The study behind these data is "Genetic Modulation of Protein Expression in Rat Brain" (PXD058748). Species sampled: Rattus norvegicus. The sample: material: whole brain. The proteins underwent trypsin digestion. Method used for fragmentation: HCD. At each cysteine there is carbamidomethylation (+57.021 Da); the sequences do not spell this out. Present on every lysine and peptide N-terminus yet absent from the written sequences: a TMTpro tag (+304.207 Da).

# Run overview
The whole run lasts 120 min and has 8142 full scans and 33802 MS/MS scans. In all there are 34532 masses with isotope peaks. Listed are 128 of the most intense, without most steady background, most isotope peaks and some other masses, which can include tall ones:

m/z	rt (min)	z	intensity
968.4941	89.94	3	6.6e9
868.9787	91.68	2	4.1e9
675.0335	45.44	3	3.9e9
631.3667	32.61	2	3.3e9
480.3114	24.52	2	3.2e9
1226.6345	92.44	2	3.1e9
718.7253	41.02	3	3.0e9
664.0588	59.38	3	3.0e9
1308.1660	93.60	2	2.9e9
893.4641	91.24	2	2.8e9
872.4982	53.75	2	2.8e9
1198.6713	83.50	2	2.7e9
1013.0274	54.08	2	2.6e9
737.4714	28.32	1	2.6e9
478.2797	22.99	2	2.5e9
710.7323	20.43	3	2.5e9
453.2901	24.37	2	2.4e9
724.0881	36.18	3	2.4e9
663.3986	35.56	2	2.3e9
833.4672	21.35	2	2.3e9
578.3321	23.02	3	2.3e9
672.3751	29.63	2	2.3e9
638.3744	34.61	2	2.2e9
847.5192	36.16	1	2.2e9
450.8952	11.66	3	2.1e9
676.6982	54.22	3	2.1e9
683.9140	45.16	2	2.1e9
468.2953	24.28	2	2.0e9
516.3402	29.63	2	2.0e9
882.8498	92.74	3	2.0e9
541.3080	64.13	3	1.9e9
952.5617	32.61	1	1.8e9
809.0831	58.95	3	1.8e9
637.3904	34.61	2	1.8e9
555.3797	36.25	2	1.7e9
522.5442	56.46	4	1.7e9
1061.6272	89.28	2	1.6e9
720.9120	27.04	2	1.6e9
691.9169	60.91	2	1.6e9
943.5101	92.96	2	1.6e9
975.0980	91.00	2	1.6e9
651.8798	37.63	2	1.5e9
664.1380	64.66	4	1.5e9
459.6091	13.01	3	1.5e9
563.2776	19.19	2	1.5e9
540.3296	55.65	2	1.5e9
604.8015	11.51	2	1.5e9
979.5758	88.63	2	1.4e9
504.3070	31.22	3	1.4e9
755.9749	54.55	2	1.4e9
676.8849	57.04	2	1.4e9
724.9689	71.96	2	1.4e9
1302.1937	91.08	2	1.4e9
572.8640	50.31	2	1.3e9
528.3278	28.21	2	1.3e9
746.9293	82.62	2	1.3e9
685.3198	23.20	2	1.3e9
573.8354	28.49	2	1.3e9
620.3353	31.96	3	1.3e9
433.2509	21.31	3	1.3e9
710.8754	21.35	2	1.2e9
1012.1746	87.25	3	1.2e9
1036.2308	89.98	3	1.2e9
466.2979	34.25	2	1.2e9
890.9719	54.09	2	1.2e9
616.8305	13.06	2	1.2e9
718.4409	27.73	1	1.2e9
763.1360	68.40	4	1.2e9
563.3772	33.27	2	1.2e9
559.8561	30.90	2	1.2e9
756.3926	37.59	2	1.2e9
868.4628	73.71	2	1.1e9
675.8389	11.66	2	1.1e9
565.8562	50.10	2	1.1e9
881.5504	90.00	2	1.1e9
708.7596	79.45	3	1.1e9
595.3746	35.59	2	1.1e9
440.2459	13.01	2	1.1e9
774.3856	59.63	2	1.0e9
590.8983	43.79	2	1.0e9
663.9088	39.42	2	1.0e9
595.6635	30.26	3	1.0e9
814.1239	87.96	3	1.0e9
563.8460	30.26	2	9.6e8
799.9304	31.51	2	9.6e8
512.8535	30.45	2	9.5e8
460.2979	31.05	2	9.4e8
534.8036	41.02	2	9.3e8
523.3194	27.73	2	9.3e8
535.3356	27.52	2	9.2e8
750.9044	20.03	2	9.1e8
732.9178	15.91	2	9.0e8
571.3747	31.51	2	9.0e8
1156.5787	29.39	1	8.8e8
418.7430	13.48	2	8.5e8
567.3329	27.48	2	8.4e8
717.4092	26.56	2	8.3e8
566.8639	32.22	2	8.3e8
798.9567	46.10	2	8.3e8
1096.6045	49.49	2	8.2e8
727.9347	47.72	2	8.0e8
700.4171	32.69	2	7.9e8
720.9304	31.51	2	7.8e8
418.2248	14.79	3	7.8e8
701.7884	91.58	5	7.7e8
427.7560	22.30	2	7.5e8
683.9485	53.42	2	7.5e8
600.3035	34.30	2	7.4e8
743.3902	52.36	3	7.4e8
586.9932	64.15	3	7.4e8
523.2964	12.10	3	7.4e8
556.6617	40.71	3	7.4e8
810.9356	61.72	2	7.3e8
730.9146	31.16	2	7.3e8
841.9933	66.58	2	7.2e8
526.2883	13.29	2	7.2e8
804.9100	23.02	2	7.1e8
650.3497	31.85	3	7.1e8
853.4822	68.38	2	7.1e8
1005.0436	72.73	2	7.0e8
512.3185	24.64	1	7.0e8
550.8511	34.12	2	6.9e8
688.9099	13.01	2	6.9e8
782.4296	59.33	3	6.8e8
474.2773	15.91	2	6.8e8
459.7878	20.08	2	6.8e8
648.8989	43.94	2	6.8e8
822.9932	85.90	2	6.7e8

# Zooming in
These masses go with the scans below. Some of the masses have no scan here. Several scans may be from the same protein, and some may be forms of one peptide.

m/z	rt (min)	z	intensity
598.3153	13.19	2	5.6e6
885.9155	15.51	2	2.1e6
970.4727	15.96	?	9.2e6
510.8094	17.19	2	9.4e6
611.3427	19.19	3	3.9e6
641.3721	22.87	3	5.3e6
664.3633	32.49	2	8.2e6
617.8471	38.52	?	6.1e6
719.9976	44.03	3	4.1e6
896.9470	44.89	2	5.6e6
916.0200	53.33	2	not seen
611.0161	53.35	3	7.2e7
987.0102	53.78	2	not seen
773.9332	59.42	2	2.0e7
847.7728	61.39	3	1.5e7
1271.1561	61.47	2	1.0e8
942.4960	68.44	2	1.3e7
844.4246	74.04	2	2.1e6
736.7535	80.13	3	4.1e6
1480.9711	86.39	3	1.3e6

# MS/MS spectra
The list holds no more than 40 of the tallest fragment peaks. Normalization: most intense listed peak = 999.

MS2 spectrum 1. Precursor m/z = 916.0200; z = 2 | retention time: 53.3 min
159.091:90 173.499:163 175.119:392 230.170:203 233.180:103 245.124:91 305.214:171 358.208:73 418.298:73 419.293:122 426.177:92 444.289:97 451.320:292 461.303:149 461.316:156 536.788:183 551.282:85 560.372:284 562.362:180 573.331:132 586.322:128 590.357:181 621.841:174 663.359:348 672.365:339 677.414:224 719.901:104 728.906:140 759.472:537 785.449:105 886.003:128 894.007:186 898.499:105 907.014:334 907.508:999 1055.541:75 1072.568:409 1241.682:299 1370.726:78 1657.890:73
Peak annotations: {"175.119": "y1", "245.124": "y2-NH3", "305.214": "whole tag", "358.208": "y3-NH3", "461.316": "b1", "536.788": "b7++", "562.362": "a2", "573.331": "b2-NH3", "586.322": "b8++", "590.357": "b2", "621.841": "b9++", "663.359": "b10-H2O++", "672.365": "b10++", "719.901": "b11-H2O++", "728.906": "b11++", "759.472": "y7", "785.449": "b12++", "907.014": "parent-H2O++", "907.508": "parent-NH3++", "1055.541": "b7-NH3", "1072.568": "b7", "1241.682": "y12", "1370.726": "y13"}
Likeliest peptide: REPVGNDVATILSR (very strong, 99%)
Protein: Wiskott-Aldrich syndrome protein family member (Wasf3, M0R7F3)

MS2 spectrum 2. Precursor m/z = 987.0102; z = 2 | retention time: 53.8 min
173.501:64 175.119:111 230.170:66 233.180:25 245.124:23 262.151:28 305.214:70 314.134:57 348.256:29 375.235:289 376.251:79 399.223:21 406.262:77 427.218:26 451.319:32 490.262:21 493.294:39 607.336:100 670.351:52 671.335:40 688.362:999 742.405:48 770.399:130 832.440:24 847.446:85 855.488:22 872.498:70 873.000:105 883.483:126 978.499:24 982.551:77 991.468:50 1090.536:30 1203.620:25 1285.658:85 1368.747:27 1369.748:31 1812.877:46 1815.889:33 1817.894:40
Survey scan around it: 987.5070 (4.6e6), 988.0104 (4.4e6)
Peak annotations: {"175.119": "y1", "245.124": "y2-NH3", "262.151": "y2", "305.214": "whole tag", "314.134": "internal TDP", "375.235": "y3", "406.262": "b1", "427.218": "internal PTDL", "490.262": "y4", "493.294": "b2", "607.336": "b3", "670.351": "y6-H2O", "671.335": "y6-NH3", "688.362": "y6", "742.405": "a4", "770.399": "b4", "855.488": "a5", "883.483": "b5", "978.499": "parent-NH3++", "982.551": "b6", "991.468": "y9", "1090.536": "y10", "1203.620": "y11", "1285.658": "b9"}
Likeliest peptide: TSNYLVSTDPTDLSR (very strong, 99%)
Protein: Tubby-like protein (Tulp3, F1M656)

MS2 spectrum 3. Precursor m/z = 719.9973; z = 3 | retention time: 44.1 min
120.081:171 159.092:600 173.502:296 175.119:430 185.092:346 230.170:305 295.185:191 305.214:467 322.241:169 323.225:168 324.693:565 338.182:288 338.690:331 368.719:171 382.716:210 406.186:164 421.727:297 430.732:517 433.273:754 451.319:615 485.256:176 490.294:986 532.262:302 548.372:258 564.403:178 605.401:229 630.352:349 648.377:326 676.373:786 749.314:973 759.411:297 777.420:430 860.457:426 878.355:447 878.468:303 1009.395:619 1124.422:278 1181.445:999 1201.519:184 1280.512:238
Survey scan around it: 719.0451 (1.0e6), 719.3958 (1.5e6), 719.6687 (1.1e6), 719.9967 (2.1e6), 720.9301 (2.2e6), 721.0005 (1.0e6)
Peak annotations: {"159.092": "imm W", "175.119": "y1", "305.214": "whole tag", "338.182": "y2", "433.273": "b1", "490.294": "b2", "532.262": "y4", "648.377": "a3", "676.373": "b3", "749.314": "y6", "759.411": "b4-H2O", "777.420": "b4", "860.457": "b5-H2O", "878.355": "y7", "878.468": "b5", "1009.395": "y8", "1124.422": "y9", "1181.445": "y10", "1280.512": "y11"}
Likeliest peptide: QGWTTVGDMEGCGHYR (very strong, 99%)
Protein: Misshapen-like kinase 1 (Mink1, F1LP90)

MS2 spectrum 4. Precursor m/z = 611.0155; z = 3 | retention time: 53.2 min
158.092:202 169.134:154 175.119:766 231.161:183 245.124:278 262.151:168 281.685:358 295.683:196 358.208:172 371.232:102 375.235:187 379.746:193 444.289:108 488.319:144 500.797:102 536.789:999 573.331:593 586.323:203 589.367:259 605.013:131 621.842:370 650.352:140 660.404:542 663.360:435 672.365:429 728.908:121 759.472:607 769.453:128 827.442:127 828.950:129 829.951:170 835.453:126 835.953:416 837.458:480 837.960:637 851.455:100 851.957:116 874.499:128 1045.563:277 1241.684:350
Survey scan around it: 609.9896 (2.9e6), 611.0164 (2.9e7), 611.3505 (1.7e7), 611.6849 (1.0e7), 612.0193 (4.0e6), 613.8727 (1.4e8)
The same neutral mass as scan 1, in a different charge state and at about the same time. Shared peaks include scan 1's b7++, b8++, b9++, b10++, b11++, y1, y7 and y12.
Peak annotations: {"158.092": "y1-NH3", "175.119": "y1", "231.161": "b1++", "245.124": "y2-NH3", "262.151": "y2", "295.683": "b2++", "358.208": "y3-NH3", "371.232": "y7-H2O++", "375.235": "y3", "488.319": "y4", "536.789": "b7++", "573.331": "b2-NH3", "586.323": "b8++", "589.367": "y5", "605.013": "parent-H2O+++", "621.842": "b9++", "660.404": "y6", "663.360": "b10-H2O++", "672.365": "b10++", "728.908": "b11++", "759.472": "y7", "769.453": "b4-NH3", "874.499": "y8", "1045.563": "y10", "1241.684": "y12"}
Likeliest peptide: REPVGNDVATILSR (very strong, 99%)
Protein: Wiskott-Aldrich syndrome protein family member (Wasf3, M0R7F3)

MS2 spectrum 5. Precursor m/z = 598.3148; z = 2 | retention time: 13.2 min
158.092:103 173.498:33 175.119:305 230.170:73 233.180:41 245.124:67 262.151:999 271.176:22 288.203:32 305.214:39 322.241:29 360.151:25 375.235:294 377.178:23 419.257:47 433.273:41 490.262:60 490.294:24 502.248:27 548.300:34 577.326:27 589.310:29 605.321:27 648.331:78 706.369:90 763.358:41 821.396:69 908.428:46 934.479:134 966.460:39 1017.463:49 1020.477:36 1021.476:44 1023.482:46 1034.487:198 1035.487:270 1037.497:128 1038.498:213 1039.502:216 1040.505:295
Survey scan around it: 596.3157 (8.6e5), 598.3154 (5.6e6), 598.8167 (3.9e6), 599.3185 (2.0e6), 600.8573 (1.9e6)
Peak annotations: {"158.092": "y1-NH3", "175.119": "y1", "245.124": "y2-NH3", "262.151": "y2", "305.214": "whole tag", "360.151": "y3-NH3", "377.178": "y3", "419.257": "b1", "490.262": "y4", "548.300": "b2", "577.326": "a3", "589.310": "parent-H2O++", "605.321": "b3", "648.331": "y6", "706.369": "b4", "934.479": "b6"}
Likeliest peptide: NEGTLDSR (very strong, 99%)
Protein: Cyclin-dependent kinase-like 5 (Cdkl5, A0ABK0LP10)

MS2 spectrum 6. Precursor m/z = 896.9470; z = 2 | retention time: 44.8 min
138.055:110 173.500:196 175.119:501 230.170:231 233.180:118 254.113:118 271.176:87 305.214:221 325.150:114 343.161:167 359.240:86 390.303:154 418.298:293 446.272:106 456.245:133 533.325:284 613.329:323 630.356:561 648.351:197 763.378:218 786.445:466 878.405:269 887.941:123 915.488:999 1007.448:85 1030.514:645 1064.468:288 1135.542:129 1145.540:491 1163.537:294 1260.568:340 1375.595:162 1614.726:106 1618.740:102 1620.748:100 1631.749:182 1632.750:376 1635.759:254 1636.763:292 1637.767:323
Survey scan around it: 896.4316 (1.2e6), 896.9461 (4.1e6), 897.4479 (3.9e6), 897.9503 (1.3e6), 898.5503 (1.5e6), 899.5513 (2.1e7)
Peak annotations: {"175.119": "y1", "271.176": "y2-NH3", "305.214": "whole tag", "343.161": "internal PSSA", "359.240": "y3", "390.303": "a1", "418.298": "b1", "446.272": "y4", "456.245": "internal PSSAL", "533.325": "b2", "613.329": "y6-NH3", "630.356": "y6", "648.351": "b3", "763.378": "b4", "786.445": "y8", "878.405": "b5", "887.941": "parent-H2O++", "915.488": "y9", "1007.448": "b6", "1030.514": "y10", "1064.468": "b7", "1135.542": "a8", "1145.540": "y11", "1163.537": "b8", "1375.595": "y13"}
Likeliest peptide: LDDDDEGVPSSALR (very strong, 99%)
Protein: Cyclin-dependent kinase 5 (Cdk5, Q03114)

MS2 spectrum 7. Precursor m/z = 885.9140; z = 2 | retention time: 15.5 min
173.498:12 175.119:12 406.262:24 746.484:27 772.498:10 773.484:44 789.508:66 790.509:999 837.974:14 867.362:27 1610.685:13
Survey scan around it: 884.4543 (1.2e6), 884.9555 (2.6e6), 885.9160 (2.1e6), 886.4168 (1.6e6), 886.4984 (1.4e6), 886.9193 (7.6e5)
Peak annotations: {"175.119": "y1", "867.362": "y7"}
Likeliest peptide: GGALEGDSQECTSR (weak, 60%)
Protein: HSPB1-associated protein 1 (Hspbap1, Q5BKC6), if the peptide is right

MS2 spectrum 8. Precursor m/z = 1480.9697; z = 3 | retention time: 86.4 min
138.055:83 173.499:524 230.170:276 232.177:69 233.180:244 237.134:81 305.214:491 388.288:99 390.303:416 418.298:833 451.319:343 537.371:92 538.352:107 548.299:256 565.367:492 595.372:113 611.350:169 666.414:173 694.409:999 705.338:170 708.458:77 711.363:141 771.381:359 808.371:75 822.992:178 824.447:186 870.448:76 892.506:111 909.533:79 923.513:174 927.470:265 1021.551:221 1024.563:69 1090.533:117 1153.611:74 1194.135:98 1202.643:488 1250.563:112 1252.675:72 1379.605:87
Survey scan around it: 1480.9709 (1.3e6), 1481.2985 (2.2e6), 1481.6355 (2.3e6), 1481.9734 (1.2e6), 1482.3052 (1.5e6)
Peak annotations: {"237.134": "internal HV", "305.214": "whole tag", "390.303": "a1", "418.298": "b1", "451.319": "y1", "537.371": "a2", "565.367": "b2", "611.350": "y2", "666.414": "a3", "694.409": "b3", "771.381": "y3", "808.371": "y10++", "870.448": "y4", "892.506": "b5", "927.470": "y5", "1021.551": "b6", "1090.533": "y6", "1250.563": "y7", "1379.605": "y8"}
Likeliest peptide: LFEPTECGNGYVEAGEECDCGFHVECYGVCCK (strong, 90%)
Protein: ADAM metallopeptidase domain 23 (Adam23, A0A8I6AMQ9)

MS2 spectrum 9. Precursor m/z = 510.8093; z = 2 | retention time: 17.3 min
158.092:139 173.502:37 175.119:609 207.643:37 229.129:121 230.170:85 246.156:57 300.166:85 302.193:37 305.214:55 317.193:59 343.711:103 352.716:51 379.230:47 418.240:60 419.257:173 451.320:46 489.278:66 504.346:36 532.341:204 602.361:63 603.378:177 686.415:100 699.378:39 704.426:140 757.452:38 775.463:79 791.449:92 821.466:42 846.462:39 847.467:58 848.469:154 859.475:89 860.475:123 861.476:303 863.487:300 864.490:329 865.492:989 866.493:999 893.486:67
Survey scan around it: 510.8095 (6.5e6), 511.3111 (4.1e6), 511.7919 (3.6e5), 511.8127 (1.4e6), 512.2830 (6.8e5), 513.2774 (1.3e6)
Peak annotations: {"158.092": "y1-NH3", "175.119": "y1", "229.129": "y2-NH3", "246.156": "y2", "300.166": "y3-NH3", "305.214": "whole tag", "317.193": "y3", "418.240": "y4", "419.257": "b1", "489.278": "y5", "504.346": "a2", "532.341": "b2", "602.361": "y6", "603.378": "b3", "686.415": "b4-H2O", "704.426": "b4", "757.452": "b5-H2O", "775.463": "b5"}
Likeliest peptide: NLATAAR (very strong, 99%)
Protein: Prefoldin subunit 3 (Vbp1, A6KU95)

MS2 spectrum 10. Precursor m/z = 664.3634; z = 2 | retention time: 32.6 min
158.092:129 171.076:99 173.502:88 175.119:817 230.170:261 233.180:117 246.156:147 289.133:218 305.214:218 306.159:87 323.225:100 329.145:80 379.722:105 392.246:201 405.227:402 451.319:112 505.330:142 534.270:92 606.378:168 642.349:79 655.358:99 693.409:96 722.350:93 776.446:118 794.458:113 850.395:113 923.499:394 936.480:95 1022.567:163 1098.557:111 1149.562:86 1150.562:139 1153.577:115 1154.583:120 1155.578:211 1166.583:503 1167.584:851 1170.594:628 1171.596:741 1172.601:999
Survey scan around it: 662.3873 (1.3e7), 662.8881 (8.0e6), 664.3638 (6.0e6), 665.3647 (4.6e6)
Peak annotations: {"158.092": "y1-NH3", "175.119": "y1", "289.133": "y2-NH3", "305.214": "whole tag", "306.159": "y2", "392.246": "b1", "405.227": "y3", "505.330": "b2", "534.270": "y4", "606.378": "b3", "655.358": "parent-H2O++", "693.409": "b4", "722.350": "y6", "776.446": "b5-H2O", "794.458": "b5", "923.499": "b6", "936.480": "y8", "1022.567": "b7"}
Likeliest peptide: SLTSTEVMR (very strong, 99%)
Protein: Double zinc ribbon and ankyrin repeat-containing protein 1 (Dzank1, D4A039)

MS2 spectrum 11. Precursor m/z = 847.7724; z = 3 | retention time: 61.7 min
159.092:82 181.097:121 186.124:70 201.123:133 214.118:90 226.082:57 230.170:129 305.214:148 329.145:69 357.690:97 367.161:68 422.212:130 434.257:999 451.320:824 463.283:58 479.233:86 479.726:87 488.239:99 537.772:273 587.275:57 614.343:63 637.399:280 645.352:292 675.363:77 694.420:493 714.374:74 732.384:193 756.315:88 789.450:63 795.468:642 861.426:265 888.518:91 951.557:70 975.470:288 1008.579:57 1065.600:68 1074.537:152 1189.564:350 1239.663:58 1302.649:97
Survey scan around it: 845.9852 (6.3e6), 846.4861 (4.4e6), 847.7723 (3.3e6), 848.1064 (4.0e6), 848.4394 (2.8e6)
Peak annotations: {"159.092": "imm W", "186.124": "internal NV-CO", "201.123": "internal IS", "214.118": "internal NV", "305.214": "whole tag", "329.145": "internal NVD", "434.257": "b1", "451.320": "y1", "637.399": "y2", "645.352": "b3", "694.420": "y3", "714.374": "b4-H2O", "732.384": "b4", "795.468": "y4", "861.426": "b5", "951.557": "y6", "975.470": "b6", "1008.579": "y7", "1065.600": "y8", "1074.537": "b7", "1189.564": "b8", "1239.663": "y10", "1302.649": "b9"}
Likeliest peptide: EPNSENVDISSGGGVTGWK (very strong, 99%)
Protein: Ras-related protein Rab-10 (Rab10, P35281)

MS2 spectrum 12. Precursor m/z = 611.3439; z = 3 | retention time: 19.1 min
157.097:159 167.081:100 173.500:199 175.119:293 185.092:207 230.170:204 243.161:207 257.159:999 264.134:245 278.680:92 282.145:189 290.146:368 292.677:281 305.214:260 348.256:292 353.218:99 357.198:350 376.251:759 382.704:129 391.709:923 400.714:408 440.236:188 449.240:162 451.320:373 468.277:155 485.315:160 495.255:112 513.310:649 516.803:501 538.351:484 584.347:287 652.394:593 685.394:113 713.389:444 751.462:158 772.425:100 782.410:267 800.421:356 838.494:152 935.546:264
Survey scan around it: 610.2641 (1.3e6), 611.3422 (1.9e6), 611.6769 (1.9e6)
Peak annotations: {"157.097": "internal SP-CO", "167.081": "internal SP-H2O", "185.092": "internal SP", "257.159": "b2++", "264.134": "internal SPP-H2O", "282.145": "internal SPP", "292.677": "b3++", "305.214": "whole tag", "348.256": "a1", "357.198": "b4++", "376.251": "b1", "391.709": "b5-H2O++", "400.714": "b5++", "440.236": "b6-H2O++", "449.240": "b6++", "451.320": "y1", "468.277": "y6++", "485.315": "a2", "495.255": "internal PPSVN", "513.310": "b2", "516.803": "y7++", "538.351": "y2", "584.347": "b3", "652.394": "y3", "685.394": "a4", "713.389": "b4", "751.462": "y4", "772.425": "a5", "782.410": "b5-H2O", "800.421": "b5", "838.494": "y5", "935.546": "y6"}
Likeliest peptide: AHAESPPSVNSK (very strong, 99%)
Protein: Calcium uptake protein 1, mitochondrial (Micu1, Q6P6Q9)

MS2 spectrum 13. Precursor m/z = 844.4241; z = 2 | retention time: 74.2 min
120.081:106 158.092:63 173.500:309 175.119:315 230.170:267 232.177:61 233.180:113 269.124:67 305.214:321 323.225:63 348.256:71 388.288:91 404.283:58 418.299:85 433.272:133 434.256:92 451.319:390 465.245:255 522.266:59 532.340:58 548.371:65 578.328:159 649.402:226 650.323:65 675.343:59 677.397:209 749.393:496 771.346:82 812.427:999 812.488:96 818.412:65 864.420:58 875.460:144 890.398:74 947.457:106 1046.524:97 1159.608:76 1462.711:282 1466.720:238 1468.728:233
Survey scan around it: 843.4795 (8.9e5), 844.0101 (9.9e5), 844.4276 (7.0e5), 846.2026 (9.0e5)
Peak annotations: {"120.081": "imm F", "158.092": "y1-NH3", "175.119": "y1", "305.214": "whole tag", "465.245": "b1", "522.266": "y4", "578.328": "b2", "649.402": "a3", "650.323": "y5", "677.397": "b3", "749.393": "y6", "812.427": "parent-CH4SO++", "864.420": "y7", "875.460": "b5-CH4SO", "947.457": "y8-CH4SO", "1046.524": "y9-CH4SO", "1159.608": "y10-CH4SO"}
Likeliest peptide: CLVM[+15.9949]DVQAFER (very strong, 99%)
Protein: cAMP-dependent protein kinase type II-alpha regulatory subunit (Prkar2a, P12368)

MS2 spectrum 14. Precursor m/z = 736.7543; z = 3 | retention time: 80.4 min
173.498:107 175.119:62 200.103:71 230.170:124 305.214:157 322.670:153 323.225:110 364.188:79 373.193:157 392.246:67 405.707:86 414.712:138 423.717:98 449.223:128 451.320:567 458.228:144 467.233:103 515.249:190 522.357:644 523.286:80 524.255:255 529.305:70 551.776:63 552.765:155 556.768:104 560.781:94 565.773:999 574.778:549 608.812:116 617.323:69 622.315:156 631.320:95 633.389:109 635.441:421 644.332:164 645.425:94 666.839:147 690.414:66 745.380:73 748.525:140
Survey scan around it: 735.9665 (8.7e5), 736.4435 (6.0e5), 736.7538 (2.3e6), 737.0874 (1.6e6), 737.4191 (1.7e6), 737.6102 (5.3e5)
Peak annotations: {"200.103": "internal AQ", "305.214": "whole tag", "322.670": "b3++", "364.188": "b4-H2O++", "373.193": "b4++", "392.246": "b1", "414.712": "b5-H2O++", "423.717": "b5++", "451.320": "y1", "458.228": "b6-H2O++", "467.233": "b6++", "515.249": "b7-H2O++", "522.357": "y2", "524.255": "b7++", "529.305": "b2", "565.773": "b8-H2O++", "574.778": "b8++", "622.315": "b9-H2O++", "631.320": "b9++", "635.441": "y3", "644.332": "b3", "666.839": "b10++", "745.380": "b4", "748.525": "y4"}
Likeliest peptide: SHDTTSNTLAQLLAK (very strong, 99%)
Protein: Caveolae-associated protein 3 (Cavin3, Q9Z1H9)

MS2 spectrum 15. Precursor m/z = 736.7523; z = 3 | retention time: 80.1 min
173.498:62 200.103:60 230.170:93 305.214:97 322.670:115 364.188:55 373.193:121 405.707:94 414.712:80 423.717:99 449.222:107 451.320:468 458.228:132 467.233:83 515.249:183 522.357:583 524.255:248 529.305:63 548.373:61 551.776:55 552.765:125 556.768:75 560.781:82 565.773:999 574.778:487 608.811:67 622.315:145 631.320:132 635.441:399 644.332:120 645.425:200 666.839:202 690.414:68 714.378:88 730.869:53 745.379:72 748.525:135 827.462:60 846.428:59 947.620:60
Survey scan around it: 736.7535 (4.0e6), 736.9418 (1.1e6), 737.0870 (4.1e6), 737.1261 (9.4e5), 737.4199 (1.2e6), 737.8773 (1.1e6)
The same precursor as scan 14 and at about the same time. Recurring here: scan 14's b7++, b8++, b9++, b10++, y1, y2, y3 and y4.
Peak annotations: {"200.103": "internal AQ", "305.214": "whole tag", "322.670": "b3++", "364.188": "b4-H2O++", "373.193": "b4++", "414.712": "b5-H2O++", "423.717": "b5++", "451.320": "y1", "458.228": "b6-H2O++", "467.233": "b6++", "515.249": "b7-H2O++", "522.357": "y2", "524.255": "b7++", "529.305": "b2", "565.773": "b8-H2O++", "574.778": "b8++", "622.315": "b9-H2O++", "631.320": "b9++", "635.441": "y3", "644.332": "b3", "666.839": "b10++", "730.869": "b11++", "745.379": "b4", "748.525": "y4", "846.428": "b5", "947.620": "y6"}
Likeliest peptide: SHDTTSNTLAQLLAK (very strong, 99%)
Protein: Caveolae-associated protein 3 (Cavin3, Q9Z1H9)

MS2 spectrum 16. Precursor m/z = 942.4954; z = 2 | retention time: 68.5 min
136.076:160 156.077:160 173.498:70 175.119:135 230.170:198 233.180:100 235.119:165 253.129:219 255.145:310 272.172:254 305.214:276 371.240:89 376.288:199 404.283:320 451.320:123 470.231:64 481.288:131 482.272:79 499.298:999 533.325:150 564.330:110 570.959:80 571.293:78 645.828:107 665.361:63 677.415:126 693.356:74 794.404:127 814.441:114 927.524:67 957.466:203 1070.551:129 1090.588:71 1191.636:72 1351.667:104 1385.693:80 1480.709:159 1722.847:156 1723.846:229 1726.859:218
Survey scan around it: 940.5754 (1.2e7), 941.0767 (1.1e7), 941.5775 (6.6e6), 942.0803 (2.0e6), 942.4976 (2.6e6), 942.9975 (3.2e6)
Peak annotations: {"136.076": "imm Y", "175.119": "y1", "255.145": "y2-NH3", "272.172": "y2", "305.214": "whole tag", "371.240": "y3", "376.288": "a1", "404.283": "b1", "481.288": "y4-H2O", "482.272": "y4-NH3", "499.298": "y4", "533.325": "b2", "665.361": "a3", "693.356": "b3", "794.404": "b4", "814.441": "y7", "927.524": "y8", "957.466": "b5", "1070.551": "b6", "1090.588": "y9", "1191.636": "y10", "1351.667": "y11", "1385.693": "b9", "1480.709": "y12"}
Likeliest peptide: VECTYISIDQVPR (very strong, 99%)
Protein: Secernin-1 (Scrn1, Q6AY84)

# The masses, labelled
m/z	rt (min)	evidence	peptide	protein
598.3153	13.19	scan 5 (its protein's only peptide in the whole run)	NEGTLDSR	Cdkl5 (rests on one peptide)
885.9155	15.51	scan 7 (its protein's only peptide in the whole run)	GGALEGDSQECTSR (uncertain)	Hspbap1, if the peptide is right (rests on one peptide)
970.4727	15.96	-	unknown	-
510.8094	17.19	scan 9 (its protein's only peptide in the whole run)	NLATAAR	Vbp1 (rests on one peptide)
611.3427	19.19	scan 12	AHAESPPSVNSK	Micu1
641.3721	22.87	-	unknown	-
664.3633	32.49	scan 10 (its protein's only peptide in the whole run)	SLTSTEVMR	Dzank1 (rests on one peptide)
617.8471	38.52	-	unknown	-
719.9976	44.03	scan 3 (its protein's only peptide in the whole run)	QGWTTVGDMEGCGHYR	Mink1 (rests on one peptide)
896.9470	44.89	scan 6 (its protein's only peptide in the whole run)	LDDDDEGVPSSALR	Cdk5 (rests on one peptide)
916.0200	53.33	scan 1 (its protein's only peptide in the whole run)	REPVGNDVATILSR	Wasf3 (rests on one peptide)
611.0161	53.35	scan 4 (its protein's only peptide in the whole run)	REPVGNDVATILSR	Wasf3 (rests on one peptide)
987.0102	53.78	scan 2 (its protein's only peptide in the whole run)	TSNYLVSTDPTDLSR	Tulp3 (rests on one peptide)
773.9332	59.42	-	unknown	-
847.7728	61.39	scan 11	EPNSENVDISSGGGVTGWK	Rab10
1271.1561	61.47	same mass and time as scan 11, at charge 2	EPNSENVDISSGGGVTGWK	Rab10
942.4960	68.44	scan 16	VECTYISIDQVPR	Scrn1
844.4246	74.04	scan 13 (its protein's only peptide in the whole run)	CLVM[+15.9949]DVQAFER	Prkar2a (rests on one peptide)
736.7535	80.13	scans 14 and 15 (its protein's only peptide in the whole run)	SHDTTSNTLAQLLAK	Cavin3 (rests on one peptide)
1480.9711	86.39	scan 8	LFEPTECGNGYVEAGEECDCGFHVECYGVCCK	Adam23